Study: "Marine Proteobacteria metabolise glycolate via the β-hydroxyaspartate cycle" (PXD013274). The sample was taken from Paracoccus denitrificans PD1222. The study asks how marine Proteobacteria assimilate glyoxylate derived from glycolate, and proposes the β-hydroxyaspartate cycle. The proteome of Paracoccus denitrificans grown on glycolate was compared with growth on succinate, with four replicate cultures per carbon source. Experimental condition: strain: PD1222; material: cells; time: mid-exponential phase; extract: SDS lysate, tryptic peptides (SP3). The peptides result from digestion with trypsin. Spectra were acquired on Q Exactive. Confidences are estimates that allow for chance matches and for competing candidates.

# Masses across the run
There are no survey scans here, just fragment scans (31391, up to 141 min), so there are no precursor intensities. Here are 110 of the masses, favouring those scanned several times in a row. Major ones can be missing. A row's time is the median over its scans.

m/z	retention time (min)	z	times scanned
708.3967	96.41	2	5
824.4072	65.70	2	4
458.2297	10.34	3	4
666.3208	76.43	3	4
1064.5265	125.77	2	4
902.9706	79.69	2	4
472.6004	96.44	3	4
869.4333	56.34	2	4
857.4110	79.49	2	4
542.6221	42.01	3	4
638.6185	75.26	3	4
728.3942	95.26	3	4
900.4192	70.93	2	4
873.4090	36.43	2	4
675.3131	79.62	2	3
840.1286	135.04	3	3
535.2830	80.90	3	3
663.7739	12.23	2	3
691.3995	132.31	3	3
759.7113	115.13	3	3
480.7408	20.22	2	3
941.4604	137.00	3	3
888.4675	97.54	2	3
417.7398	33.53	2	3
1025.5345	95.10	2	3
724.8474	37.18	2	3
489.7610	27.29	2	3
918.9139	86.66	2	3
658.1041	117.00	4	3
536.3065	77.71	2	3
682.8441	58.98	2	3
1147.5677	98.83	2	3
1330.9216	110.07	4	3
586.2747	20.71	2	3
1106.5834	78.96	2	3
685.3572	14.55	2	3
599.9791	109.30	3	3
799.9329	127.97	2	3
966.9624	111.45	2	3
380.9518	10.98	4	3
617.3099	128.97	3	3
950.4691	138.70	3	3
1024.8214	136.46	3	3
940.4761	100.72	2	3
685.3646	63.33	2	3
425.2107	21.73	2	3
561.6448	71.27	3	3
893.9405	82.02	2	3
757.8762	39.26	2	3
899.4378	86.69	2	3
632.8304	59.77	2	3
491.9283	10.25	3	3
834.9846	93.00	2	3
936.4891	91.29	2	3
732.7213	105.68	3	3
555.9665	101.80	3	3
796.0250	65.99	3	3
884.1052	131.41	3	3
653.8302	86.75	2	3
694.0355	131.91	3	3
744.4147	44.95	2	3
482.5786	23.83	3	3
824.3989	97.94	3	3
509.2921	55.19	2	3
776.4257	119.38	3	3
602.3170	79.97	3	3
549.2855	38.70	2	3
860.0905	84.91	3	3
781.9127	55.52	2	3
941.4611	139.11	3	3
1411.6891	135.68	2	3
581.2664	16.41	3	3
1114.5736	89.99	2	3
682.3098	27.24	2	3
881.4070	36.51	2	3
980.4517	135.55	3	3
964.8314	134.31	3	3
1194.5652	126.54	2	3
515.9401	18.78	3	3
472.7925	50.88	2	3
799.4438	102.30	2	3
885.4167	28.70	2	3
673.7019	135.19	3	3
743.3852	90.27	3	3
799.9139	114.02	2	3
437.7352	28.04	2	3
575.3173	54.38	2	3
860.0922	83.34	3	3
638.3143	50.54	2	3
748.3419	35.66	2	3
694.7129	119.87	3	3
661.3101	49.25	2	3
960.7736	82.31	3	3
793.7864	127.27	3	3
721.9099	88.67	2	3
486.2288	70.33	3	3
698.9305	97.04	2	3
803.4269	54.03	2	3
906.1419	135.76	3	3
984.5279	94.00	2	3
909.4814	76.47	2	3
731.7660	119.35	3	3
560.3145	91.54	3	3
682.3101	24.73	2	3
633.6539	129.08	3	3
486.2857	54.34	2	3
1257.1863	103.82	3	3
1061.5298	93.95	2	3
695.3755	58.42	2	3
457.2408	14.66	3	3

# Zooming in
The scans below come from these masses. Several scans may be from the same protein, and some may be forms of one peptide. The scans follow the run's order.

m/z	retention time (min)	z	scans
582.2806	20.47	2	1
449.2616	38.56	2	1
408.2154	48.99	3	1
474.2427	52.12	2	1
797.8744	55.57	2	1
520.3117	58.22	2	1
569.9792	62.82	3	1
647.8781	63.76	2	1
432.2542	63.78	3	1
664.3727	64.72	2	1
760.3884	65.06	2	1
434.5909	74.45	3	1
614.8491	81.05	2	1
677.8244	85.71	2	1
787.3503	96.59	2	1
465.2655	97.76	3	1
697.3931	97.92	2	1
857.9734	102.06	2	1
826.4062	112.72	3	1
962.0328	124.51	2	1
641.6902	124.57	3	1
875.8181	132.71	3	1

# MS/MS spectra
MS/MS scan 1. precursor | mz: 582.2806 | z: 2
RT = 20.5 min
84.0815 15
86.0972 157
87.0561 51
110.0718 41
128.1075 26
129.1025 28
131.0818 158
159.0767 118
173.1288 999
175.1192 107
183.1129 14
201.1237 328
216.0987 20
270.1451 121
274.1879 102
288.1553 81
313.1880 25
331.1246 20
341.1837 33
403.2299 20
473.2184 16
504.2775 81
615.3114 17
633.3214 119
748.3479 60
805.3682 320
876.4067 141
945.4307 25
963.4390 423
Sequence: SLSAGDETEVR, probability 99%
Ion assignments:
84.0815 15 unassigned
86.0972 157 imm. L/I
87.0561 51 unassigned
110.0718 41 unassigned
128.1075 26 unassigned
129.1025 28 unassigned
131.0818 158 int. SA-CO
159.0767 118 int. SA
173.1288 999 a2
175.1192 107 y1
183.1129 14 b2-H2O
201.1237 328 b2
216.0987 20 int. SAG
270.1451 121 b3-H2O
274.1879 102 y2
288.1553 81 b3
313.1880 25 unassigned
331.1246 20 int. SAGD
341.1837 33 b4-H2O
403.2299 20 y3
473.2184 16 y9-H2O²⁺
504.2775 81 y4
615.3114 17 y5-H2O
633.3214 119 y5
748.3479 60 y6
805.3682 320 y7
876.4067 141 y8
945.4307 25 y9-H2O
963.4390 423 y9

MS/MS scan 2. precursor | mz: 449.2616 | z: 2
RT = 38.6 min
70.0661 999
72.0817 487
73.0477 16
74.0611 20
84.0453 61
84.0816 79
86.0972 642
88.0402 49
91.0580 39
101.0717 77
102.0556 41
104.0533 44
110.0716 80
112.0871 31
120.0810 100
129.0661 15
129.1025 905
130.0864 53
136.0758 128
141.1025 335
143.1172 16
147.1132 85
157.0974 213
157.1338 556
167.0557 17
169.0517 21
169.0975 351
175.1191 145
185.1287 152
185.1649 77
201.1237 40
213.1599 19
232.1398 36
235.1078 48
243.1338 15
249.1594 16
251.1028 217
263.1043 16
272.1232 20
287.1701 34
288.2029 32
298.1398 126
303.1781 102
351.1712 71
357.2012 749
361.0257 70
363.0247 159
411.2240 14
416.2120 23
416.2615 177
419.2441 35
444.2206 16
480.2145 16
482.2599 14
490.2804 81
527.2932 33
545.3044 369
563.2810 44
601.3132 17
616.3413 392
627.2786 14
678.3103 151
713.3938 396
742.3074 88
Sequence: ALPAELAGR, probability 99%
Ion assignments:
70.0661 999 imm. P
72.0817 487 unassigned
73.0477 16 unassigned
74.0611 20 unassigned
84.0453 61 imm. E-H2O
84.0816 79 unassigned
86.0972 642 imm. L/I
88.0402 49 unassigned
91.0580 39 unassigned
101.0717 77 int. AG-CO
102.0556 41 imm. E
104.0533 44 unassigned
110.0716 80 unassigned
112.0871 31 imm. R-NH3
120.0810 100 unassigned
129.0661 15 int. AG
129.1025 905 unassigned
130.0864 53 unassigned
136.0758 128 unassigned
141.1025 335 int. PA-CO
143.1172 16 unassigned
147.1132 85 unassigned
157.0974 213 unassigned
157.1338 556 a2
167.0557 17 unassigned
169.0517 21 unassigned
169.0975 351 int. PA
175.1191 145 y1
185.1287 152 b2
185.1649 77 unassigned
201.1237 40 unassigned
213.1599 19 unassigned
232.1398 36 y2
235.1078 48 unassigned
243.1338 15 int. EL
249.1594 16 unassigned
251.1028 217 unassigned
263.1043 16 unassigned
272.1232 20 unassigned
287.1701 34 unassigned
288.2029 32 unassigned
298.1398 126 int. PAE
303.1781 102 y3
351.1712 71 unassigned
357.2012 749 y7²⁺
361.0257 70 unassigned
363.0247 159 unassigned
411.2240 14 int. LPAE
416.2120 23 unassigned
416.2615 177 y4
419.2441 35 unassigned
444.2206 16 unassigned
480.2145 16 unassigned
482.2599 14 b5
490.2804 81 unassigned
527.2932 33 y5-H2O
545.3044 369 y5
563.2810 44 unassigned
601.3132 17 unassigned
616.3413 392 y6
627.2786 14 unassigned
678.3103 151 unassigned
713.3938 396 y7
742.3074 88 unassigned
Probably co-isolated: GVDFEGM[Oxidation]K (2+, m/z 449.70): 147.11 (y1); 157.10 (b2); 272.12 (b3); 351.17 (y3); 480.21 (y4); 627.28 (y5); 742.31 (y6)

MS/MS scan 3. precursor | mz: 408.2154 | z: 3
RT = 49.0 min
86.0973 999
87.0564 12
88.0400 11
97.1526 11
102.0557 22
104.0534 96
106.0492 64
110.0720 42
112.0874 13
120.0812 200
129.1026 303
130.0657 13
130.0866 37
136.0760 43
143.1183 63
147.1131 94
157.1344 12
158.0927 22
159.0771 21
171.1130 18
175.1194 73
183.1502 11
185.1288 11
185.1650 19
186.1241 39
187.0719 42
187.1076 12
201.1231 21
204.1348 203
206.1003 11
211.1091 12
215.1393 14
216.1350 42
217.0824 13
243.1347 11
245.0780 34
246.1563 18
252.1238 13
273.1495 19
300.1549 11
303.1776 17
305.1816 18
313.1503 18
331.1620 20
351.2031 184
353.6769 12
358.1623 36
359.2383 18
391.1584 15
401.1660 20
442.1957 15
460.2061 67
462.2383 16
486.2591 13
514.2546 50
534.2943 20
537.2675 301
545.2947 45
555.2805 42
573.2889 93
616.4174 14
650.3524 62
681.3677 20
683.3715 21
Sequence: SKDELLGEFGK, probability 99%
Ion assignments:
86.0973 999 imm. L/I
87.0564 12 unassigned
88.0400 11 imm. D
97.1526 11 unassigned
102.0557 22 imm. E
104.0534 96 unassigned
106.0492 64 unassigned
110.0720 42 unassigned
112.0874 13 unassigned
120.0812 200 imm. F
129.1026 303 y1-H2O
130.0657 13 unassigned
130.0866 37 y1-NH3
136.0760 43 unassigned
143.1183 63 int. LG-CO
147.1131 94 y1
157.1344 12 unassigned
158.0927 22 unassigned
159.0771 21 int. GE-CO
171.1130 18 int. LG
175.1194 73 unassigned
183.1502 11 unassigned
185.1288 11 unassigned
185.1650 19 unassigned
186.1241 39 y2-H2O
187.0719 42 int. GE
187.1076 12 y2-NH3
201.1231 21 unassigned
204.1348 203 y2
206.1003 11 unassigned
211.1091 12 unassigned
215.1393 14 int. EL-CO
216.1350 42 b2
217.0824 13 int. DE-CO
243.1347 11 int. EL
245.0780 34 int. DE
246.1563 18 unassigned
252.1238 13 unassigned
273.1495 19 unassigned
300.1549 11 int. LGE
303.1776 17 unassigned
305.1816 18 unassigned
313.1503 18 b3-H2O
331.1620 20 b3
351.2031 184 y3
353.6769 12 unassigned
358.1623 36 int. DEL
359.2383 18 unassigned
391.1584 15 unassigned
401.1660 20 unassigned
442.1957 15 b4-H2O
460.2061 67 b4
462.2383 16 y4-H2O
486.2591 13 int. KDEL
514.2546 50 unassigned
534.2943 20 unassigned
537.2675 301 y5
545.2947 45 a5
555.2805 42 b5-H2O
573.2889 93 b5
616.4174 14 unassigned
650.3524 62 y6
681.3677 20 unassigned
683.3715 21 unassigned

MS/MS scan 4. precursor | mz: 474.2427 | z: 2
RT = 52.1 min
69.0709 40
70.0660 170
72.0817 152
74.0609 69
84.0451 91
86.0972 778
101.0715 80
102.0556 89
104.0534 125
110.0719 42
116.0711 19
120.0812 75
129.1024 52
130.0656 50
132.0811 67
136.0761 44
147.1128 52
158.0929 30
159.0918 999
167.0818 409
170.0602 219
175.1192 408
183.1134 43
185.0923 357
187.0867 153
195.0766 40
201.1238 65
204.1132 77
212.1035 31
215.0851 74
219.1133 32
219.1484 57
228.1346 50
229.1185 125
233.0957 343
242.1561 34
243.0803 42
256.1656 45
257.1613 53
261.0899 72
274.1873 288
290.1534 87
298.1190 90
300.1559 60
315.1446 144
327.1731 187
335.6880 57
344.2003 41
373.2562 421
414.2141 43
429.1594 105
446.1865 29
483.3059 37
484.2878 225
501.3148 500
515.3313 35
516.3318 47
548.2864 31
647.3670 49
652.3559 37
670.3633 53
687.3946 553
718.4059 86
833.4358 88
Sequence: EMWQVVR, probability 99%
Ion assignments:
69.0709 40 unassigned
70.0660 170 unassigned
72.0817 152 imm. V
74.0609 69 unassigned
84.0451 91 imm. E-H2O
86.0972 778 unassigned
101.0715 80 imm. Q
102.0556 89 a1
104.0534 125 imm. M
110.0719 42 unassigned
116.0711 19 unassigned
120.0812 75 unassigned
129.1024 52 unassigned
130.0656 50 unassigned
132.0811 67 unassigned
136.0761 44 unassigned
147.1128 52 unassigned
158.0929 30 y1-NH3
159.0918 999 imm. W
167.0818 409 unassigned
170.0602 219 unassigned
175.1192 408 y1
183.1134 43 unassigned
185.0923 357 unassigned
187.0867 153 unassigned
195.0766 40 unassigned
201.1238 65 unassigned
204.1132 77 unassigned
212.1035 31 unassigned
215.0851 74 unassigned
219.1133 32 unassigned
219.1484 57 unassigned
228.1346 50 int. QV
229.1185 125 unassigned
233.0957 343 a2
242.1561 34 unassigned
243.0803 42 b2-H2O
256.1656 45 unassigned
257.1613 53 y2-NH3
261.0899 72 b2
274.1873 288 y2
290.1534 87 unassigned
298.1190 90 unassigned
300.1559 60 unassigned
315.1446 144 int. WQ
327.1731 187 unassigned
335.6880 57 y5-NH3²⁺
344.2003 41 y5²⁺
373.2562 421 y3
414.2141 43 int. WQV
429.1594 105 b3-H2O
446.1865 29 int. MWQ
483.3059 37 y4-H2O
484.2878 225 y4-NH3
501.3148 500 y4
515.3313 35 unassigned
516.3318 47 unassigned
548.2864 31 unassigned
647.3670 49 unassigned
652.3559 37 unassigned
670.3633 53 y5-NH3
687.3946 553 y5
718.4059 86 unassigned
833.4358 88 unassigned

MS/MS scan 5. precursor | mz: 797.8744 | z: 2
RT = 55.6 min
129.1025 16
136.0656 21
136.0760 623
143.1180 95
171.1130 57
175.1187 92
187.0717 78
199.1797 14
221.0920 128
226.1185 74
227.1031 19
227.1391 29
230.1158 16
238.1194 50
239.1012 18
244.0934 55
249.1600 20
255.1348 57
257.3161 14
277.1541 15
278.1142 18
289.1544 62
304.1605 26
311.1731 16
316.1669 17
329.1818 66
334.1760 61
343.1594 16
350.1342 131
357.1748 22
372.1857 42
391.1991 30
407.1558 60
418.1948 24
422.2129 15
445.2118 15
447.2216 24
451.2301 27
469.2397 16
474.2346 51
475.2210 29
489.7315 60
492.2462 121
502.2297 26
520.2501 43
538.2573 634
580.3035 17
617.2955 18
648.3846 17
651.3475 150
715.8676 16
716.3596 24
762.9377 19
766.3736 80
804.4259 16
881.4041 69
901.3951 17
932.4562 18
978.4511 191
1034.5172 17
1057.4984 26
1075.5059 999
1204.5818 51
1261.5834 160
Sequence: GLYGEPPDDAYIER, probability 99%
Ion assignments:
129.1025 16 unassigned
136.0656 21 unassigned
136.0760 623 imm. Y
143.1180 95 a2
171.1130 57 b2
175.1187 92 y1
187.0717 78 int. GE
199.1797 14 unassigned
221.0920 128 int. YG
226.1185 74 unassigned
227.1031 19 int. EP
227.1391 29 unassigned
230.1158 16 unassigned
238.1194 50 unassigned
239.1012 18 unassigned
244.0934 55 unassigned
249.1600 20 int. LY-CO
255.1348 57 unassigned
257.3161 14 unassigned
277.1541 15 int. LY
278.1142 18 unassigned
289.1544 62 unassigned
304.1605 26 y2
311.1731 16 unassigned
316.1669 17 b3-H2O
329.1818 66 unassigned
334.1760 61 b3
343.1594 16 unassigned
350.1342 131 int. YGE
357.1748 22 unassigned
372.1857 42 unassigned
391.1991 30 b4
407.1558 60 unassigned
418.1948 24 unassigned
422.2129 15 unassigned
445.2118 15 unassigned
447.2216 24 unassigned
451.2301 27 unassigned
469.2397 16 unassigned
474.2346 51 unassigned
475.2210 29 unassigned
489.7315 60 y8²⁺
492.2462 121 a5
502.2297 26 b5-H2O
520.2501 43 b5
538.2573 634 y9²⁺
580.3035 17 y4
617.2955 18 b6
648.3846 17 unassigned
651.3475 150 y5
715.8676 16 unassigned
716.3596 24 unassigned
762.9377 19 unassigned
766.3736 80 y6
804.4259 16 unassigned
881.4041 69 y7
901.3951 17 unassigned
932.4562 18 unassigned
978.4511 191 y8
1034.5172 17 unassigned
1057.4984 26 y9-H2O
1075.5059 999 y9
1204.5818 51 unassigned
1261.5834 160 y11

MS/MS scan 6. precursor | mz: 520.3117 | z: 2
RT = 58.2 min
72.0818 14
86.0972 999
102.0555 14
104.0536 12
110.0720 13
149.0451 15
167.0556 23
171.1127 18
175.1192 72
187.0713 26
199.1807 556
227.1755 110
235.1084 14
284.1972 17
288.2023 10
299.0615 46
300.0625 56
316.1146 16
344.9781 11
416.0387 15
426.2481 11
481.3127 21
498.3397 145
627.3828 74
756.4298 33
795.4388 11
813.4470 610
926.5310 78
Sequence: IIGEEPLLR, probability 99%
Ion assignments:
72.0818 14 unassigned
86.0972 999 imm. L/I
102.0555 14 imm. E
104.0536 12 unassigned
110.0720 13 unassigned
149.0451 15 unassigned
167.0556 23 unassigned
171.1127 18 int. IG
175.1192 72 y1
187.0713 26 int. GE
199.1807 556 a2
227.1755 110 b2
235.1084 14 unassigned
284.1972 17 b3
288.2023 10 y2
299.0615 46 unassigned
300.0625 56 unassigned
316.1146 16 int. GEE
344.9781 11 unassigned
416.0387 15 unassigned
426.2481 11 unassigned
481.3127 21 y4-NH3
498.3397 145 y4
627.3828 74 y5
756.4298 33 y6
795.4388 11 y7-H2O
813.4470 610 y7
926.5310 78 y8

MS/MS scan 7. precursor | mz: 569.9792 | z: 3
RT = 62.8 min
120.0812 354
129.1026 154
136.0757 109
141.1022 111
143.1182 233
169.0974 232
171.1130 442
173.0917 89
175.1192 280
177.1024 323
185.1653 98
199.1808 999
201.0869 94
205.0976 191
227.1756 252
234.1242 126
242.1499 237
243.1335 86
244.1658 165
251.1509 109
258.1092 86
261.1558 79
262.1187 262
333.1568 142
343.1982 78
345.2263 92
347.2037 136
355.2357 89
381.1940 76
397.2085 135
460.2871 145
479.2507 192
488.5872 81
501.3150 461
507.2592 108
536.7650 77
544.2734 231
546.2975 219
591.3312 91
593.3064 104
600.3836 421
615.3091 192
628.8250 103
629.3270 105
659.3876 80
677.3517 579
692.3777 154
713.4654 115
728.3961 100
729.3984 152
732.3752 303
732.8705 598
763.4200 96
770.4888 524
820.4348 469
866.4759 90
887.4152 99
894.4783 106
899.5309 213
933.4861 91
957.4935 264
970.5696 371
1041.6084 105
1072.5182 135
Sequence: LIQPALDHGATMLTAR, probability 99%
Ion assignments:
120.0812 354 unassigned
129.1026 154 unassigned
136.0757 109 unassigned
141.1022 111 unassigned
143.1182 233 unassigned
169.0974 232 unassigned
171.1130 442 unassigned
173.0917 89 unassigned
175.1192 280 y1
177.1024 323 unassigned
185.1653 98 unassigned
199.1808 999 a2
201.0869 94 unassigned
205.0976 191 unassigned
227.1756 252 b2
234.1242 126 unassigned
242.1499 237 unassigned
243.1335 86 unassigned
244.1658 165 unassigned
251.1509 109 unassigned
258.1092 86 unassigned
261.1558 79 unassigned
262.1187 262 unassigned
333.1568 142 unassigned
343.1982 78 unassigned
345.2263 92 unassigned
347.2037 136 y3
355.2357 89 b3
381.1940 76 unassigned
397.2085 135 int. PALD
460.2871 145 y4
479.2507 192 y9²⁺
488.5872 81 unassigned
501.3150 461 unassigned
507.2592 108 unassigned
536.7650 77 y10²⁺
544.2734 231 unassigned
546.2975 219 unassigned
591.3312 91 y5
593.3064 104 y11²⁺
600.3836 421 unassigned
615.3091 192 unassigned
628.8250 103 y12²⁺
629.3270 105 y12²⁺ 13C
659.3876 80 unassigned
677.3517 579 y13²⁺
692.3777 154 y6
713.4654 115 unassigned
728.3961 100 unassigned
729.3984 152 unassigned
732.3752 303 y14-H2O²⁺
732.8705 598 y14-NH3²⁺
763.4200 96 y7
770.4888 524 unassigned
820.4348 469 y8
866.4759 90 unassigned
887.4152 99 unassigned
894.4783 106 unassigned
899.5309 213 unassigned
933.4861 91 unassigned
957.4935 264 y9
970.5696 371 unassigned
1041.6084 105 unassigned
1072.5182 135 y10
Probably co-isolated: VAAEGLVGVAVR (2+, m/z 570.84): 171.11 (b2); 242.15 (b3); 345.23 (y3); 501.32 (y5); 600.38 (y6); 713.47 (y7); 770.49 (y8); 899.53 (y9); 970.57 (y10); 1041.61 (y11)

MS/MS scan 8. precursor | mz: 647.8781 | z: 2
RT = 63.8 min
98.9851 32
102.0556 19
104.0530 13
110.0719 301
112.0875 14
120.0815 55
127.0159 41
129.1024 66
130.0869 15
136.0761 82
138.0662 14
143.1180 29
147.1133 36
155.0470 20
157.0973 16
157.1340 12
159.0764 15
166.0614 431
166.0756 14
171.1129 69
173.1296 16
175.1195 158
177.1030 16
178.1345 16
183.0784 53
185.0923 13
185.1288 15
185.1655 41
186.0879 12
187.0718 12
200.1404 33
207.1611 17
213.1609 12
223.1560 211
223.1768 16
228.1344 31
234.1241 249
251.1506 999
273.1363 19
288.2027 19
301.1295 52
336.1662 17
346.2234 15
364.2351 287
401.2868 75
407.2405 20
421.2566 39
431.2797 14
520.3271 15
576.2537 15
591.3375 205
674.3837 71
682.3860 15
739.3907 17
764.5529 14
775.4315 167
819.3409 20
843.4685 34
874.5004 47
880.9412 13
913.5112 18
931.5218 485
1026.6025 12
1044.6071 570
Sequence: IHLGVTGTDLIR, probability 99%
Ion assignments:
98.9851 32 unassigned
102.0556 19 unassigned
104.0530 13 unassigned
110.0719 301 imm. H
112.0875 14 imm. R-NH3
120.0815 55 unassigned
127.0159 41 unassigned
129.1024 66 int. GV-CO
130.0869 15 unassigned
136.0761 82 unassigned
138.0662 14 unassigned
143.1180 29 int. LG-CO
147.1133 36 unassigned
155.0470 20 unassigned
157.0973 16 int. GV
157.1340 12 unassigned
159.0764 15 int. TG
166.0614 431 unassigned
166.0756 14 unassigned
171.1129 69 int. LG
173.1296 16 unassigned
175.1195 158 y1
177.1030 16 unassigned
178.1345 16 unassigned
183.0784 53 unassigned
185.0923 13 unassigned
185.1288 15 unassigned
185.1655 41 unassigned
186.0879 12 unassigned
187.0718 12 unassigned
200.1404 33 unassigned
207.1611 17 unassigned
213.1609 12 unassigned
223.1560 211 a2
223.1768 16 unassigned
228.1344 31 unassigned
234.1241 249 unassigned
251.1506 999 b2
273.1363 19 unassigned
288.2027 19 y2
301.1295 52 unassigned
336.1662 17 unassigned
346.2234 15 b3-H2O
364.2351 287 b3
401.2868 75 y3
407.2405 20 int. HLGV
421.2566 39 b4
431.2797 14 unassigned
520.3271 15 b5
576.2537 15 unassigned
591.3375 205 y11²⁺
674.3837 71 y6
682.3860 15 unassigned
739.3907 17 unassigned
764.5529 14 unassigned
775.4315 167 y7
819.3409 20 unassigned
843.4685 34 unassigned
874.5004 47 y8
880.9412 13 unassigned
913.5112 18 y9-H2O
931.5218 485 y9
1026.6025 12 y10-H2O
1044.6071 570 y10

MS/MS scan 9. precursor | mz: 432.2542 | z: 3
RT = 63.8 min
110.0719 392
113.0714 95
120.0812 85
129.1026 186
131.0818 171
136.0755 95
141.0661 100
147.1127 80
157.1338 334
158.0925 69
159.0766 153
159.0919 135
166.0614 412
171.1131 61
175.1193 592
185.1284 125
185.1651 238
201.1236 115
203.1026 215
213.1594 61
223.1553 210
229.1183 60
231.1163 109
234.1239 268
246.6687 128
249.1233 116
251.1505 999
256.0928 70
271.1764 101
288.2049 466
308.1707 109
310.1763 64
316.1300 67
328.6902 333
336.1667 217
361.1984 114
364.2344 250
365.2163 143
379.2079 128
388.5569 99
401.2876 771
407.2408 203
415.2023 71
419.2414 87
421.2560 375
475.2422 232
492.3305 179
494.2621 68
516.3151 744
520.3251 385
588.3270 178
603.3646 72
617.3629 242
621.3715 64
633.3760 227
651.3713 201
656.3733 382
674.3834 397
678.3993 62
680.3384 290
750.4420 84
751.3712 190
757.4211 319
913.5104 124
The same neutral mass as scan 8, at another charge and at about the same time. Recurring here: scan 8's b2, b3, b4, b5, y1, y2, y3 and y6.
Sequence: IHLGVTGTDLIR, probability 99%
Ion assignments:
110.0719 392 imm. H
113.0714 95 unassigned
120.0812 85 unassigned
129.1026 186 unassigned
131.0818 171 int. TG-CO
136.0755 95 unassigned
141.0661 100 int. TG-H2O
147.1127 80 unassigned
157.1338 334 unassigned
158.0925 69 y1-NH3
159.0766 153 int. TG
159.0919 135 unassigned
166.0614 412 unassigned
171.1131 61 int. LG
175.1193 592 y1
185.1284 125 unassigned
185.1651 238 unassigned
201.1236 115 int. VT
203.1026 215 unassigned
213.1594 61 unassigned
223.1553 210 a2
229.1183 60 int. DL
231.1163 109 unassigned
234.1239 268 unassigned
246.6687 128 unassigned
249.1233 116 unassigned
251.1505 999 b2
256.0928 70 unassigned
271.1764 101 y2-NH3
288.2049 466 y2
308.1707 109 int. HLG
310.1763 64 unassigned
316.1300 67 unassigned
328.6902 333 y6-H2O²⁺
336.1667 217 unassigned
361.1984 114 unassigned
364.2344 250 b3
365.2163 143 unassigned
379.2079 128 unassigned
388.5569 99 unassigned
401.2876 771 y3
407.2408 203 int. HLGV
415.2023 71 unassigned
419.2414 87 unassigned
421.2560 375 b4
475.2422 232 unassigned
492.3305 179 a5
494.2621 68 unassigned
516.3151 744 y4
520.3251 385 b5
588.3270 178 unassigned
603.3646 72 b6-H2O
617.3629 242 y5
621.3715 64 b6
633.3760 227 unassigned
651.3713 201 unassigned
656.3733 382 y6-H2O
674.3834 397 y6
678.3993 62 b7
680.3384 290 unassigned
750.4420 84 unassigned
751.3712 190 unassigned
757.4211 319 y7-H2O
913.5104 124 y9-H2O

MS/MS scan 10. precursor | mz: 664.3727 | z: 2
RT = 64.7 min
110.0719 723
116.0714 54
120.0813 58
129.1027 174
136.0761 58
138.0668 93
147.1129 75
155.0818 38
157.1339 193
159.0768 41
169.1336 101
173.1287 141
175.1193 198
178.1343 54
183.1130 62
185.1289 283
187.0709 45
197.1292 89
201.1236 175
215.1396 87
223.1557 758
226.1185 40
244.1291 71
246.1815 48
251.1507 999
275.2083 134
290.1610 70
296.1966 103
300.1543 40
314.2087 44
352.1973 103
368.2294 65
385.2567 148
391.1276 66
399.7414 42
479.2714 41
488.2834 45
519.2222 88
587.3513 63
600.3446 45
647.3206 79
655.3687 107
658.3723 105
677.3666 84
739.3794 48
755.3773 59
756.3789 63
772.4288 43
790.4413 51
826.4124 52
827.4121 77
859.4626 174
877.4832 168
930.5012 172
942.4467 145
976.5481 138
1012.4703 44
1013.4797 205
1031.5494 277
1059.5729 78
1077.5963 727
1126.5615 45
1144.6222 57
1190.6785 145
Sequence: HLTVSLYEPLR, probability 99%
Ion assignments:
110.0719 723 imm. H
116.0714 54 unassigned
120.0813 58 unassigned
129.1027 174 unassigned
136.0761 58 imm. Y
138.0668 93 unassigned
147.1129 75 unassigned
155.0818 38 unassigned
157.1339 193 unassigned
159.0768 41 unassigned
169.1336 101 unassigned
173.1287 141 int. TV-CO
175.1193 198 y1
178.1343 54 unassigned
183.1130 62 int. TV-H2O
185.1289 283 unassigned
187.0709 45 unassigned
197.1292 89 int. LT-H2O
201.1236 175 int. TV
215.1396 87 int. LT
223.1557 758 a2
226.1185 40 unassigned
244.1291 71 unassigned
246.1815 48 unassigned
251.1507 999 b2
275.2083 134 unassigned
290.1610 70 unassigned
296.1966 103 int. LTV-H2O
300.1543 40 unassigned
314.2087 44 int. LTV
352.1973 103 b3
368.2294 65 y3-NH3
385.2567 148 y3
391.1276 66 unassigned
399.7414 42 unassigned
479.2714 41 unassigned
488.2834 45 unassigned
519.2222 88 unassigned
587.3513 63 unassigned
600.3446 45 unassigned
647.3206 79 unassigned
655.3687 107 precursor-H2O²⁺
658.3723 105 unassigned
677.3666 84 y5
739.3794 48 unassigned
755.3773 59 unassigned
756.3789 63 unassigned
772.4288 43 unassigned
790.4413 51 y6
826.4124 52 unassigned
827.4121 77 unassigned
859.4626 174 y7-H2O
877.4832 168 y7
930.5012 172 unassigned
942.4467 145 unassigned
976.5481 138 y8
1012.4703 44 unassigned
1013.4797 205 unassigned
1031.5494 277 unassigned
1059.5729 78 unassigned
1077.5963 727 y9
1126.5615 45 unassigned
1144.6222 57 unassigned
1190.6785 145 y10

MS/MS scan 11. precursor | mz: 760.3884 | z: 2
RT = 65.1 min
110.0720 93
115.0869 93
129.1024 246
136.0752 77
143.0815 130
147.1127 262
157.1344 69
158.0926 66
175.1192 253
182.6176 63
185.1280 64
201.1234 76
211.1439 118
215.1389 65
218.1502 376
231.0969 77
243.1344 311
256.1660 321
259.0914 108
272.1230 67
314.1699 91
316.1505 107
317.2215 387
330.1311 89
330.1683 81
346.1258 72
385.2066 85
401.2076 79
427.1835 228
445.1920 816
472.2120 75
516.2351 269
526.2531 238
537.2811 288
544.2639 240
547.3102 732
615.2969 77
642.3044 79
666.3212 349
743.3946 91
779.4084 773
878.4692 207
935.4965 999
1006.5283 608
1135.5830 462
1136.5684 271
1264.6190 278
Sequence: AALEEAGVIEGYAAR, probability 99%
Ion assignments:
110.0720 93 unassigned
115.0869 93 a2
129.1024 246 unassigned
136.0752 77 imm. Y
143.0815 130 b2
147.1127 262 unassigned
157.1344 69 int. AL-CO
158.0926 66 y1-NH3
175.1192 253 y1
182.6176 63 unassigned
185.1280 64 int. AL
201.1234 76 unassigned
211.1439 118 unassigned
215.1389 65 int. LE-CO
218.1502 376 unassigned
231.0969 77 int. EE-CO
243.1344 311 int. LE
256.1660 321 b3
259.0914 108 int. EE
272.1230 67 unassigned
314.1699 91 int. ALE
316.1505 107 unassigned
317.2215 387 unassigned
330.1311 89 int. EEA
330.1683 81 unassigned
346.1258 72 unassigned
385.2066 85 b4
401.2076 79 unassigned
427.1835 228 unassigned
445.1920 816 unassigned
472.2120 75 unassigned
516.2351 269 unassigned
526.2531 238 unassigned
537.2811 288 y5
544.2639 240 unassigned
547.3102 732 unassigned
615.2969 77 unassigned
642.3044 79 b7
666.3212 349 y6
743.3946 91 unassigned
779.4084 773 y7
878.4692 207 y8
935.4965 999 y9
1006.5283 608 y10
1135.5830 462 y11
1136.5684 271 unassigned
1264.6190 278 y12

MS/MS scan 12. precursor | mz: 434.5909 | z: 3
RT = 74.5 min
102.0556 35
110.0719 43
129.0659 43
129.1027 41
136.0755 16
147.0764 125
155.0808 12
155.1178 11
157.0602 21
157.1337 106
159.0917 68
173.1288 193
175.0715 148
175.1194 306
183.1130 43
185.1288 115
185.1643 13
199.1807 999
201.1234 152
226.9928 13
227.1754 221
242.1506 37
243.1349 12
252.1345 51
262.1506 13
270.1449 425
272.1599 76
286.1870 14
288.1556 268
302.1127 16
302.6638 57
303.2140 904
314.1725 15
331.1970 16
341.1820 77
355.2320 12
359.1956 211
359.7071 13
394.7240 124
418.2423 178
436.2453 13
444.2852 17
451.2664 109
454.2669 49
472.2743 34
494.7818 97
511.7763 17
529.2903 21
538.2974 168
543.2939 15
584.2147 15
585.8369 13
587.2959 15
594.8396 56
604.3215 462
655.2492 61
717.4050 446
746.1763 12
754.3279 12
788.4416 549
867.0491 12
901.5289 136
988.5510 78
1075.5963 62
Sequence: LLSSLALWDKR, probability 99%
Ion assignments:
102.0556 35 unassigned
110.0719 43 unassigned
129.0659 43 unassigned
129.1027 41 unassigned
136.0755 16 unassigned
147.0764 125 int. SS-CO
155.0808 12 unassigned
155.1178 11 unassigned
157.0602 21 int. SS-H2O
157.1337 106 int. LA-CO
159.0917 68 imm. W
173.1288 193 int. LS-CO
175.0715 148 int. SS
175.1194 306 y1
183.1130 43 int. LS-H2O
185.1288 115 int. LA
185.1643 13 unassigned
199.1807 999 a2
201.1234 152 int. LS
226.9928 13 unassigned
227.1754 221 b2
242.1506 37 unassigned
243.1349 12 unassigned
252.1345 51 unassigned
262.1506 13 unassigned
270.1449 425 int. LSS-H2O
272.1599 76 int. SLA
286.1870 14 y2-NH3
288.1556 268 int. LSS
302.1127 16 int. WD
302.6638 57 y4²⁺
303.2140 904 y2
314.1725 15 unassigned
331.1970 16 unassigned
341.1820 77 unassigned
355.2320 12 unassigned
359.1956 211 int. SSLA
359.7071 13 unassigned
394.7240 124 y6²⁺
418.2423 178 y3
436.2453 13 unassigned
444.2852 17 unassigned
451.2664 109 y7²⁺
454.2669 49 unassigned
472.2743 34 unassigned
494.7818 97 y8²⁺
511.7763 17 unassigned
529.2903 21 y9-H2O²⁺
538.2974 168 y9²⁺
543.2939 15 int. LWDK
584.2147 15 unassigned
585.8369 13 y10-H2O²⁺
587.2959 15 y4-NH3
594.8396 56 y10²⁺
604.3215 462 y4
655.2492 61 unassigned
717.4050 446 y5
746.1763 12 unassigned
754.3279 12 unassigned
788.4416 549 y6
867.0491 12 unassigned
901.5289 136 y7
988.5510 78 y8
1075.5963 62 y9

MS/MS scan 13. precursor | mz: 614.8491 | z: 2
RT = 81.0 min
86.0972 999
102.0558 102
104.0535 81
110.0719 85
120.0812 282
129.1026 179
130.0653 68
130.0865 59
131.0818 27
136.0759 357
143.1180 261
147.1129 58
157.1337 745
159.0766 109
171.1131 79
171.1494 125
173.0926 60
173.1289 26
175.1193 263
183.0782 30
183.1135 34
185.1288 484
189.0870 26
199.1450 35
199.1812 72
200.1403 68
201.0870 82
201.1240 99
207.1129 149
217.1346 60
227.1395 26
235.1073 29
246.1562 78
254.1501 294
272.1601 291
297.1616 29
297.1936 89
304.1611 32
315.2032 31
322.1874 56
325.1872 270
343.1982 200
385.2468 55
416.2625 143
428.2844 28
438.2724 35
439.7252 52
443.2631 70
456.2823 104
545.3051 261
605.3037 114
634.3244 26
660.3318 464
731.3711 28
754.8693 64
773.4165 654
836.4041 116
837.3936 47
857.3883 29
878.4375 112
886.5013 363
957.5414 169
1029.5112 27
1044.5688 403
Sequence: ALSALIDEAVAR, probability 99%
Ion assignments:
86.0972 999 imm. L/I
102.0558 102 imm. E
104.0535 81 unassigned
110.0719 85 unassigned
120.0812 282 unassigned
129.1026 179 unassigned
130.0653 68 unassigned
130.0865 59 unassigned
131.0818 27 int. SA-CO
136.0759 357 unassigned
143.1180 261 int. AV-CO
147.1129 58 unassigned
157.1337 745 a2
159.0766 109 int. SA
171.1131 79 int. AV
171.1494 125 unassigned
173.0926 60 int. EA-CO
173.1289 26 int. LS-CO
175.1193 263 y1
183.0782 30 int. EA-H2O
183.1135 34 int. LS-H2O
185.1288 484 b2
189.0870 26 unassigned
199.1450 35 unassigned
199.1812 72 unassigned
200.1403 68 unassigned
201.0870 82 int. EA
201.1240 99 int. LS
207.1129 149 unassigned
217.1346 60 unassigned
227.1395 26 unassigned
235.1073 29 unassigned
246.1562 78 y2
254.1501 294 b3-H2O
272.1601 291 b3
297.1616 29 unassigned
297.1936 89 unassigned
304.1611 32 unassigned
315.2032 31 a4
322.1874 56 unassigned
325.1872 270 b4-H2O
343.1982 200 b4
385.2468 55 int. LSAL
416.2625 143 y4
428.2844 28 a5
438.2724 35 b5-H2O
439.7252 52 unassigned
443.2631 70 unassigned
456.2823 104 b5
545.3051 261 y5
605.3037 114 unassigned
634.3244 26 unassigned
660.3318 464 y6
731.3711 28 unassigned
754.8693 64 unassigned
773.4165 654 y7
836.4041 116 unassigned
837.3936 47 unassigned
857.3883 29 unassigned
878.4375 112 unassigned
886.5013 363 y8
957.5414 169 y9
1029.5112 27 unassigned
1044.5688 403 y10

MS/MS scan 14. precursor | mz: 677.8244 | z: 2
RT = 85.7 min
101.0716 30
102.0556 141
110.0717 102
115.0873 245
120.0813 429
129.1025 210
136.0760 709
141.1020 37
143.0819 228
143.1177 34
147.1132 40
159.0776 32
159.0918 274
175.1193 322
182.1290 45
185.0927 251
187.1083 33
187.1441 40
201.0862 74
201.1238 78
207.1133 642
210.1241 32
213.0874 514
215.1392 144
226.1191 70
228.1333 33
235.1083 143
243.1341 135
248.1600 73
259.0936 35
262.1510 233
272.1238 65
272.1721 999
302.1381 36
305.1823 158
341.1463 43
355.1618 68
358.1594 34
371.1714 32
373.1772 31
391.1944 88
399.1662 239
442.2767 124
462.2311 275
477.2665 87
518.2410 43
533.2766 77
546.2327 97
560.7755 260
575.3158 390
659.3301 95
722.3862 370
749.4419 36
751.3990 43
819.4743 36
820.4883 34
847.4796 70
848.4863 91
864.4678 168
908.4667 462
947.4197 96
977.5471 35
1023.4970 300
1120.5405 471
Sequence: AYPDWFLAESR, probability 99%
Ion assignments:
101.0716 30 unassigned
102.0556 141 imm. E
110.0717 102 unassigned
115.0873 245 unassigned
120.0813 429 imm. F
129.1025 210 unassigned
136.0760 709 imm. Y
141.1020 37 unassigned
143.0819 228 unassigned
143.1177 34 unassigned
147.1132 40 unassigned
159.0776 32 unassigned
159.0918 274 imm. W
175.1193 322 y1
182.1290 45 unassigned
185.0927 251 int. PD-CO
187.1083 33 unassigned
187.1441 40 unassigned
201.0862 74 int. AE
201.1238 78 unassigned
207.1133 642 a2
210.1241 32 unassigned
213.0874 514 int. PD
215.1392 144 unassigned
226.1191 70 unassigned
228.1333 33 unassigned
235.1083 143 b2
243.1341 135 unassigned
248.1600 73 unassigned
259.0936 35 unassigned
262.1510 233 y2
272.1238 65 unassigned
272.1721 999 unassigned
302.1381 36 unassigned
305.1823 158 unassigned
341.1463 43 unassigned
355.1618 68 unassigned
358.1594 34 unassigned
371.1714 32 unassigned
373.1772 31 unassigned
391.1944 88 y3
399.1662 239 int. PDW
442.2767 124 unassigned
462.2311 275 y4
477.2665 87 unassigned
518.2410 43 unassigned
533.2766 77 unassigned
546.2327 97 int. PDWF
560.7755 260 y9²⁺
575.3158 390 y5
659.3301 95 unassigned
722.3862 370 y6
749.4419 36 unassigned
751.3990 43 unassigned
819.4743 36 unassigned
820.4883 34 unassigned
847.4796 70 unassigned
848.4863 91 unassigned
864.4678 168 unassigned
908.4667 462 y7
947.4197 96 unassigned
977.5471 35 unassigned
1023.4970 300 y8
1120.5405 471 y9

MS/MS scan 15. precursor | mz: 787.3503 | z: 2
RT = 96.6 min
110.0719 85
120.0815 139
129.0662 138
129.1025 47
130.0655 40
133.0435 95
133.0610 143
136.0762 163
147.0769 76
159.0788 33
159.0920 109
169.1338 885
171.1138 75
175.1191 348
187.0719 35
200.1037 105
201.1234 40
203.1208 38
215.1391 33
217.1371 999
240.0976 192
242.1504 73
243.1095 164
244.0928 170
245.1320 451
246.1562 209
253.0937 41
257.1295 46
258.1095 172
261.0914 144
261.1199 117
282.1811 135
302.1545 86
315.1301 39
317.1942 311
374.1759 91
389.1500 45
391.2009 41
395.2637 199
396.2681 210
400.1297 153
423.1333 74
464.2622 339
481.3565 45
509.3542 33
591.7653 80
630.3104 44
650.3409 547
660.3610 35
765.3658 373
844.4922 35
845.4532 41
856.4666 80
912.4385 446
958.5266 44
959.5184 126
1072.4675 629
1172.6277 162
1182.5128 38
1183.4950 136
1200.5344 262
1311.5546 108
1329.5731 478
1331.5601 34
Sequence: LMEQC[Carbamidomethyl]FDWFAAR, probability 99%
Ion assignments:
110.0719 85 unassigned
120.0815 139 imm. F
129.0662 138 unassigned
129.1025 47 unassigned
130.0655 40 unassigned
133.0435 95 imm. C(cam)
133.0610 143 unassigned
136.0762 163 unassigned
147.0769 76 unassigned
159.0788 33 unassigned
159.0920 109 imm. W
169.1338 885 unassigned
171.1138 75 unassigned
175.1191 348 y1
187.0719 35 unassigned
200.1037 105 unassigned
201.1234 40 unassigned
203.1208 38 unassigned
215.1391 33 unassigned
217.1371 999 a2
240.0976 192 int. EQ-H2O
242.1504 73 unassigned
243.1095 164 unassigned
244.0928 170 unassigned
245.1320 451 b2
246.1562 209 y2
253.0937 41 unassigned
257.1295 46 unassigned
258.1095 172 int. EQ
261.0914 144 int. ME
261.1199 117 unassigned
282.1811 135 unassigned
302.1545 86 unassigned
315.1301 39 unassigned
317.1942 311 y3
374.1759 91 b3
389.1500 45 int. MEQ
391.2009 41 unassigned
395.2637 199 unassigned
396.2681 210 unassigned
400.1297 153 unassigned
423.1333 74 int. C[Carbamidomethyl]FD
464.2622 339 y4
481.3565 45 unassigned
509.3542 33 unassigned
591.7653 80 y9-H2O²⁺
630.3104 44 unassigned
650.3409 547 y5
660.3610 35 unassigned
765.3658 373 y6
844.4922 35 unassigned
845.4532 41 unassigned
856.4666 80 unassigned
912.4385 446 y7
958.5266 44 unassigned
959.5184 126 unassigned
1072.4675 629 y8
1172.6277 162 unassigned
1182.5128 38 y9-H2O
1183.4950 136 y9-NH3
1200.5344 262 y9
1311.5546 108 y10-H2O
1329.5731 478 y10
1331.5601 34 unassigned

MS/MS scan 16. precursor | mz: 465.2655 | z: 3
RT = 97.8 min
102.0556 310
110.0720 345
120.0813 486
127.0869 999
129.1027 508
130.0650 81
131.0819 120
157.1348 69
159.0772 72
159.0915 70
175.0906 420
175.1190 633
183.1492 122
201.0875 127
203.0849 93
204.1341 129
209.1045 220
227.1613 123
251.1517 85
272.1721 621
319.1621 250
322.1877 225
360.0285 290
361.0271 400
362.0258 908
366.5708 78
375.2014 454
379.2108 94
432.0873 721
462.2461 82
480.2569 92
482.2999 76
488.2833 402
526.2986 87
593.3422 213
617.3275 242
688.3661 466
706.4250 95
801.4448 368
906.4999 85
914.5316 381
Sequence: TGIAHLLAELAER, probability 99%
Ion assignments:
102.0556 310 imm. E
110.0720 345 imm. H
120.0813 486 unassigned
127.0869 999 unassigned
129.1027 508 unassigned
130.0650 81 unassigned
131.0819 120 a2
157.1348 69 unassigned
159.0772 72 b2
159.0915 70 unassigned
175.0906 420 unassigned
175.1190 633 y1
183.1492 122 unassigned
201.0875 127 unassigned
203.0849 93 unassigned
204.1341 129 unassigned
209.1045 220 unassigned
227.1613 123 unassigned
251.1517 85 unassigned
272.1721 621 unassigned
319.1621 250 unassigned
322.1877 225 int. IAH
360.0285 290 unassigned
361.0271 400 unassigned
362.0258 908 unassigned
366.5708 78 unassigned
375.2014 454 y3
379.2108 94 int. GIAH
432.0873 721 unassigned
462.2461 82 b5-H2O
480.2569 92 b5
482.2999 76 unassigned
488.2833 402 y4
526.2986 87 y9²⁺
593.3422 213 b6
617.3275 242 y5
688.3661 466 y6
706.4250 95 b7
801.4448 368 y7
906.4999 85 b9
914.5316 381 y8

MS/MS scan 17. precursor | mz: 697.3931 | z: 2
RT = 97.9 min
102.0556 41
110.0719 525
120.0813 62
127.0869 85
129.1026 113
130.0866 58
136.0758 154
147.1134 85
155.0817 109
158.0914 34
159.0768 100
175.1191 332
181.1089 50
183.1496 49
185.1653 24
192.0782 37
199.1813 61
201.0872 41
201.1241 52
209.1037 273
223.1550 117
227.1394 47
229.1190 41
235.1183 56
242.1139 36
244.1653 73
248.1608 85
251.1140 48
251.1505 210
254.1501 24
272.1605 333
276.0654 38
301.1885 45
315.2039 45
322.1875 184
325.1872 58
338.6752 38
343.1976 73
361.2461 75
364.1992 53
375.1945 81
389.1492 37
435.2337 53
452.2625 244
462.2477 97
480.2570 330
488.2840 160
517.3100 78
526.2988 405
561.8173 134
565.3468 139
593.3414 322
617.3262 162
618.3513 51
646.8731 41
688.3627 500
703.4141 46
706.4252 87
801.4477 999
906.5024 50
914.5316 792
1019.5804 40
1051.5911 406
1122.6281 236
Same neutral mass as scan 16, in a different charge state and at about the same time. Recurring here: scan 16's y1, y3, y4, y5, y6, y7, y8 and y9²⁺.
Sequence: TGIAHLLAELAER, probability 99%
Ion assignments:
102.0556 41 imm. E
110.0719 525 imm. H
120.0813 62 unassigned
127.0869 85 unassigned
129.1026 113 unassigned
130.0866 58 unassigned
136.0758 154 unassigned
147.1134 85 unassigned
155.0817 109 unassigned
158.0914 34 y1-NH3
159.0768 100 b2
175.1191 332 y1
181.1089 50 int. AH-CO
183.1496 49 unassigned
185.1653 24 unassigned
192.0782 37 unassigned
199.1813 61 unassigned
201.0872 41 int. AE
201.1241 52 unassigned
209.1037 273 int. AH
223.1550 117 int. HL-CO
227.1394 47 unassigned
229.1190 41 unassigned
235.1183 56 unassigned
242.1139 36 unassigned
244.1653 73 a3
248.1608 85 unassigned
251.1140 48 unassigned
251.1505 210 int. HL
254.1501 24 b3-H2O
272.1605 333 b3
276.0654 38 unassigned
301.1885 45 unassigned
315.2039 45 a4
322.1875 184 int. IAH
325.1872 58 b4-H2O
338.6752 38 unassigned
343.1976 73 b4
361.2461 75 unassigned
364.1992 53 unassigned
375.1945 81 y3
389.1492 37 unassigned
435.2337 53 unassigned
452.2625 244 a5
462.2477 97 b5-H2O
480.2570 330 b5
488.2840 160 y4
517.3100 78 unassigned
526.2988 405 y9²⁺
561.8173 134 y10²⁺
565.3468 139 a6
593.3414 322 b6
617.3262 162 y5
618.3513 51 unassigned
646.8731 41 y12²⁺
688.3627 500 y6
703.4141 46 unassigned
706.4252 87 b7
801.4477 999 y7
906.5024 50 b9
914.5316 792 y8
1019.5804 40 b10
1051.5911 406 y9
1122.6281 236 y10

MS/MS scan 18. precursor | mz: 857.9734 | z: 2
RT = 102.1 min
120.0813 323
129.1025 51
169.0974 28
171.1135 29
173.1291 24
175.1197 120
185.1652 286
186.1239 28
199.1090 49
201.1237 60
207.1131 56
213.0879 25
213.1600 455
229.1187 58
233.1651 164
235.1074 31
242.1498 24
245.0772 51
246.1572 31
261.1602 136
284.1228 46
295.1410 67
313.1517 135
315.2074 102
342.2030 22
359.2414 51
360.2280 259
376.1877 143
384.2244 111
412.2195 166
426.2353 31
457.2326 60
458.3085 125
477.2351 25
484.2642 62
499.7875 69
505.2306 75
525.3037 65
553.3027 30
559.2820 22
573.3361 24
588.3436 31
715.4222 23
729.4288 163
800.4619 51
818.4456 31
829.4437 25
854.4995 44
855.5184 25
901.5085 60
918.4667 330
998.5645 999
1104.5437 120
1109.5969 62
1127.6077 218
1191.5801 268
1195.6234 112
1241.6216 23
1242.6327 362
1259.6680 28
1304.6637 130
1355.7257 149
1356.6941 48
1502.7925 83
Sequence: VLFLDEPTAGVDVALR, probability 99%
Ion assignments:
120.0813 323 imm. F
129.1025 51 unassigned
169.0974 28 unassigned
171.1135 29 int. VA
173.1291 24 unassigned
175.1197 120 y1
185.1652 286 a2
186.1239 28 unassigned
199.1090 49 int. PT
201.1237 60 int. LD-CO
207.1131 56 unassigned
213.0879 25 unassigned
213.1600 455 b2
229.1187 58 int. LD
233.1651 164 int. LF-CO
235.1074 31 unassigned
242.1498 24 unassigned
245.0772 51 int. DE
246.1572 31 unassigned
261.1602 136 int. LF
284.1228 46 unassigned
295.1410 67 unassigned
313.1517 135 unassigned
315.2074 102 unassigned
342.2030 22 unassigned
359.2414 51 y3
360.2280 259 b3
376.1877 143 int. FLD
384.2244 111 unassigned
412.2195 166 unassigned
426.2353 31 int. PTAGV
457.2326 60 unassigned
458.3085 125 y4
477.2351 25 unassigned
484.2642 62 unassigned
499.7875 69 y10²⁺
505.2306 75 int. FLDE
525.3037 65 unassigned
553.3027 30 unassigned
559.2820 22 unassigned
573.3361 24 y5
588.3436 31 b5
715.4222 23 unassigned
729.4288 163 y7
800.4619 51 y8
818.4456 31 unassigned
829.4437 25 unassigned
854.4995 44 unassigned
855.5184 25 unassigned
901.5085 60 y9
918.4667 330 unassigned
998.5645 999 y10
1104.5437 120 unassigned
1109.5969 62 y11-H2O
1127.6077 218 y11
1191.5801 268 unassigned
1195.6234 112 unassigned
1241.6216 23 unassigned
1242.6327 362 y12
1259.6680 28 unassigned
1304.6637 130 unassigned
1355.7257 149 y13
1356.6941 48 b13
1502.7925 83 y14

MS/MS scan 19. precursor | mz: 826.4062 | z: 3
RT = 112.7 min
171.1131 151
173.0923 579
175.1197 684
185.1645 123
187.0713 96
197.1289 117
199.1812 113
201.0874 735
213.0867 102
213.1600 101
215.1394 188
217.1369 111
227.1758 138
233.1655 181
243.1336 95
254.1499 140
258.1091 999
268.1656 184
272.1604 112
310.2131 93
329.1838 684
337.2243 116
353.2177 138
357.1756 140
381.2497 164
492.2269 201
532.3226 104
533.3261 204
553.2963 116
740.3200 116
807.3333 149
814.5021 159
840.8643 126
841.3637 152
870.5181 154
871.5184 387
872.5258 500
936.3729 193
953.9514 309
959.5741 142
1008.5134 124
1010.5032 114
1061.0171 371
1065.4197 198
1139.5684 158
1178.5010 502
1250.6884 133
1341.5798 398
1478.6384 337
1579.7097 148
Sequence: AEGVTIILTTHYLEEAEDMADR, probability 90%
Ion assignments:
171.1131 151 unassigned
173.0923 579 a2
175.1197 684 y1
185.1645 123 unassigned
187.0713 96 int. EG
197.1289 117 int. TI-H2O
199.1812 113 int. II-CO
201.0874 735 b2
213.0867 102 unassigned
213.1600 101 unassigned
215.1394 188 int. TI
217.1369 111 unassigned
227.1758 138 int. II
233.1655 181 unassigned
243.1336 95 int. LE
254.1499 140 unassigned
258.1091 999 b3
268.1656 184 unassigned
272.1604 112 unassigned
310.2131 93 unassigned
329.1838 684 a4
337.2243 116 unassigned
353.2177 138 unassigned
357.1756 140 b4
381.2497 164 unassigned
492.2269 201 y4
532.3226 104 unassigned
533.3261 204 unassigned
553.2963 116 b6-H2O
740.3200 116 unassigned
807.3333 149 y7
814.5021 159 unassigned
840.8643 126 y14²⁺
841.3637 152 y14²⁺ 13C
870.5181 154 unassigned
871.5184 387 unassigned
872.5258 500 unassigned
936.3729 193 y8
953.9514 309 y16²⁺
959.5741 142 unassigned
1008.5134 124 unassigned
1010.5032 114 y17²⁺
1061.0171 371 y18²⁺
1065.4197 198 y9
1139.5684 158 unassigned
1178.5010 502 y10
1250.6884 133 unassigned
1341.5798 398 y11
1478.6384 337 y12
1579.7097 148 unassigned

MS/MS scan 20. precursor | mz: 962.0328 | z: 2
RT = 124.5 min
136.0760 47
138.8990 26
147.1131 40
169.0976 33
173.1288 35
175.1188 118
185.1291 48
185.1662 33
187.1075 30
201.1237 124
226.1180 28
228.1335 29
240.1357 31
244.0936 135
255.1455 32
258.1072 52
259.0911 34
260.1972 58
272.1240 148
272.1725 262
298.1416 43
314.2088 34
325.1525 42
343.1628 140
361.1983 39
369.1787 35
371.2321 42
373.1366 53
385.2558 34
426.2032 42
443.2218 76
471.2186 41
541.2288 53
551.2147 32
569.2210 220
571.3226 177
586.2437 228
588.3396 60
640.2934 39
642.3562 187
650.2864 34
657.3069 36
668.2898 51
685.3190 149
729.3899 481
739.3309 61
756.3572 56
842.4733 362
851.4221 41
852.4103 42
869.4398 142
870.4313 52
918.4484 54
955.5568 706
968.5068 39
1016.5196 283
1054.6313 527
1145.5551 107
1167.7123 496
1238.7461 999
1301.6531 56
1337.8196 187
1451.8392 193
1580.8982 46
Sequence: VDGAENVALVLLSAGEIPR, probability 99%
Ion assignments:
136.0760 47 unassigned
138.8990 26 unassigned
147.1131 40 unassigned
169.0976 33 unassigned
173.1288 35 int. LS-CO
175.1188 118 y1
185.1291 48 int. AL
185.1662 33 unassigned
187.1075 30 a2
201.1237 124 int. LS
226.1180 28 unassigned
228.1335 29 unassigned
240.1357 31 unassigned
244.0936 135 int. EN
255.1455 32 y2-NH3
258.1072 52 int. GAE
259.0911 34 unassigned
260.1972 58 unassigned
272.1240 148 b3
272.1725 262 y2
298.1416 43 unassigned
314.2088 34 int. LLS
325.1525 42 b4-H2O
343.1628 140 b4
361.1983 39 unassigned
369.1787 35 unassigned
371.2321 42 unassigned
373.1366 53 int. DGAE
385.2558 34 y3
426.2032 42 unassigned
443.2218 76 unassigned
471.2186 41 unassigned
541.2288 53 unassigned
551.2147 32 unassigned
569.2210 220 b6-NH3
571.3226 177 y5
586.2437 228 b6
588.3396 60 unassigned
640.2934 39 unassigned
642.3562 187 y6
650.2864 34 unassigned
657.3069 36 unassigned
668.2898 51 b7-NH3
685.3190 149 b7
729.3899 481 y7
739.3309 61 b8-NH3
756.3572 56 b8
842.4733 362 y8
851.4221 41 b9-H2O
852.4103 42 b9-NH3
869.4398 142 b9
870.4313 52 unassigned
918.4484 54 unassigned
955.5568 706 y9
968.5068 39 b10
1016.5196 283 unassigned
1054.6313 527 y10
1145.5551 107 unassigned
1167.7123 496 y11
1238.7461 999 y12
1301.6531 56 unassigned
1337.8196 187 y13
1451.8392 193 unassigned
1580.8982 46 y15

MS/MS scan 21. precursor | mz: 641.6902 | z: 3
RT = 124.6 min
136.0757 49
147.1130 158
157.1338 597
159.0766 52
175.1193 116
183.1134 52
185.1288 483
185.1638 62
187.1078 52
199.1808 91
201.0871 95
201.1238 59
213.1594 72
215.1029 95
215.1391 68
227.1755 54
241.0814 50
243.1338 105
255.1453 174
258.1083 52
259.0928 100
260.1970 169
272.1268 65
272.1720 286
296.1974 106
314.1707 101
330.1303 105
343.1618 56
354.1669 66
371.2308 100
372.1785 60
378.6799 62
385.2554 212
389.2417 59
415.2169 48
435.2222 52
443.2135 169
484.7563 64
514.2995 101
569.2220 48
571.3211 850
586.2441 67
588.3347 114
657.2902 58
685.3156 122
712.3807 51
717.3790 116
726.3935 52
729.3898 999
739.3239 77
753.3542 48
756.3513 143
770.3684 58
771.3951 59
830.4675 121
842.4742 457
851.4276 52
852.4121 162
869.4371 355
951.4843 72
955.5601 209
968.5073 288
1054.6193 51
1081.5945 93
The same neutral mass as scan 20, in a different charge state and at about the same time. Shared peaks include that scan's y1, y2, y3, y5, y7, y8, y9 and y10.
Sequence: VDGAENVALVLLSAGEIPR, probability 99%
Ion assignments:
136.0757 49 unassigned
147.1130 158 unassigned
157.1338 597 int. AL-CO
159.0766 52 int. SA
175.1193 116 y1
183.1134 52 int. LS-H2O
185.1288 483 int. AL
185.1638 62 int. LV-CO
187.1078 52 a2
199.1808 91 int. LL-CO
201.0871 95 int. AE
201.1238 59 int. LS
213.1594 72 int. LV
215.1029 95 b2
215.1391 68 int. EI-CO
227.1755 54 int. LL
241.0814 50 unassigned
243.1338 105 int. EI
255.1453 174 y2-NH3
258.1083 52 int. GAE
259.0928 100 unassigned
260.1970 169 unassigned
272.1268 65 b3
272.1720 286 y2
296.1974 106 unassigned
314.1707 101 unassigned
330.1303 105 unassigned
343.1618 56 b4
354.1669 66 unassigned
371.2308 100 unassigned
372.1785 60 unassigned
378.6799 62 unassigned
385.2554 212 y3
389.2417 59 unassigned
415.2169 48 unassigned
435.2222 52 unassigned
443.2135 169 unassigned
484.7563 64 unassigned
514.2995 101 y4
569.2220 48 b6-NH3
571.3211 850 y5
586.2441 67 b6
588.3347 114 unassigned
657.2902 58 unassigned
685.3156 122 b7
712.3807 51 unassigned
717.3790 116 unassigned
726.3935 52 unassigned
729.3898 999 y7
739.3239 77 b8-NH3
753.3542 48 unassigned
756.3513 143 b8
770.3684 58 unassigned
771.3951 59 unassigned
830.4675 121 unassigned
842.4742 457 y8
851.4276 52 b9-H2O
852.4121 162 b9-NH3
869.4371 355 b9
951.4843 72 b10-NH3
955.5601 209 y9
968.5073 288 b10
1054.6193 51 y10
1081.5945 93 b11

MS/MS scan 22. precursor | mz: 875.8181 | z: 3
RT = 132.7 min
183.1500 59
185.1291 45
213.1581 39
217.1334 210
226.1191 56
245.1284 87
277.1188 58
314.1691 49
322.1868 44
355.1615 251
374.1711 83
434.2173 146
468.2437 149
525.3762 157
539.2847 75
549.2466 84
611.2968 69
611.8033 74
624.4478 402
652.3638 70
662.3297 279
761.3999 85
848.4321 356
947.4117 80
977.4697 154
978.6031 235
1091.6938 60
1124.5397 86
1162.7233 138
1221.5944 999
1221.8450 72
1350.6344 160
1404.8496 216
Sequence: KLIGLVPQEIALEPFESVIDC[Carbamidomethyl]VR, probability 99%
Ion assignments:
183.1500 59 unassigned
185.1291 45 int. IA
213.1581 39 int. LV
217.1334 210 int. PF-CO
226.1191 56 int. PQ
245.1284 87 int. PF
277.1188 58 int. FE
314.1691 49 int. EIA
322.1868 44 unassigned
355.1615 251 int. PQE
374.1711 83 int. EPF
434.2173 146 y3
468.2437 149 int. PQEI
525.3762 157 b5
539.2847 75 int. PQEIA
549.2466 84 y4
611.2968 69 y10²⁺
611.8033 74 y10²⁺ 13C
624.4478 402 b6
652.3638 70 int. PQEIAL
662.3297 279 y5
761.3999 85 y6
848.4321 356 y7
947.4117 80 unassigned
977.4697 154 y8
978.6031 235 b9
1091.6938 60 b10
1124.5397 86 y9
1162.7233 138 b11
1221.5944 999 y10
1221.8450 72 unassigned
1350.6344 160 y11
1404.8496 216 b13

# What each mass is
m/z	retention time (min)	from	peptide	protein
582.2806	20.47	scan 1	SLSAGDETEVR	ATP phosphoribosyltransferase (A1B3C3)
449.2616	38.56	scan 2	ALPAELAGR	ABC transporter related protein (A1B3L2)
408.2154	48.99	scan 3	SKDELLGEFGK	ABC transporter related protein (A1B3L2)
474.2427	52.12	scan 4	EMWQVVR	ABC transporter related protein (A1B3L2)
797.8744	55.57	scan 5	GLYGEPPDDAYIER	ABC transporter related protein (A1B3L2)
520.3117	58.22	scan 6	IIGEEPLLR	ATP phosphoribosyltransferase (A1B3C3)
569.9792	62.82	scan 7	LIQPALDHGATMLTAR	N-formylglutamate amidohydrolase (A1AY29)
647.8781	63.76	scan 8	IHLGVTGTDLIR	ATP phosphoribosyltransferase (A1B3C3)
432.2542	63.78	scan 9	IHLGVTGTDLIR	ATP phosphoribosyltransferase (A1B3C3)
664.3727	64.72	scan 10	HLTVSLYEPLR	ABC transporter related protein (A1B3L2)
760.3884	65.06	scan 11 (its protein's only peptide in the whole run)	AALEEAGVIEGYAAR	Transcriptional regulator, AsnC family (A1B2L8) (rests on one peptide)
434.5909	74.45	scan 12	LLSSLALWDKR	ABC transporter related protein (A1B3L2)
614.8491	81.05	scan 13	ALSALIDEAVAR	N-formylglutamate amidohydrolase (A1AY29)
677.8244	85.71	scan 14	AYPDWFLAESR	N-formylglutamate amidohydrolase (A1AY29)
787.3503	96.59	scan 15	LMEQC[Carbamidomethyl]FDWFAAR	ATP phosphoribosyltransferase (A1B3C3)
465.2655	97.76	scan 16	TGIAHLLAELAER	ABC transporter related protein (A1B3L2)
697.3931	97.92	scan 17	TGIAHLLAELAER	ABC transporter related protein (A1B3L2)
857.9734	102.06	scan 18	VLFLDEPTAGVDVALR	ABC transporter related protein (A1B3L2)
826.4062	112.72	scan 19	AEGVTIILTTHYLEEAEDMADR	ABC transporter related protein (A1B3L2)
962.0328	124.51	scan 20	VDGAENVALVLLSAGEIPR	ATP phosphoribosyltransferase (A1B3C3)
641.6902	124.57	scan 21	VDGAENVALVLLSAGEIPR	ATP phosphoribosyltransferase (A1B3C3)
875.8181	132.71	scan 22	KLIGLVPQEIALEPFESVIDC[Carbamidomethyl]VR	ABC transporter related protein (A1B3L2)

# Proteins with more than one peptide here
- Scans 1, 6, 8, 9, 15, 20 and 21: 5 peptides of ATP phosphoribosyltransferase (Pden_1923, A1B3C3). These scans cover residues 12-23, 40-58, 65-76, 191-199 and 207-217 of its 225 residues.
- Scans 2, 3, 4, 5, 10, 12, 16, 17, 18, 19 and 22: 10 peptides of ABC transporter related protein (Pden_2014, A1B3L2). These scans cover residues 78-100, 104-128, 155-170, 172-178, 182-203, 217-227, 229-248 and 270-282 of its 309 residues.
- Scans 7, 13 and 14: 3 peptides of N-formylglutamate amidohydrolase (Pden_0056, A1AY29). These scans cover residues 30-40, 57-72 and 145-156 of its 287 residues.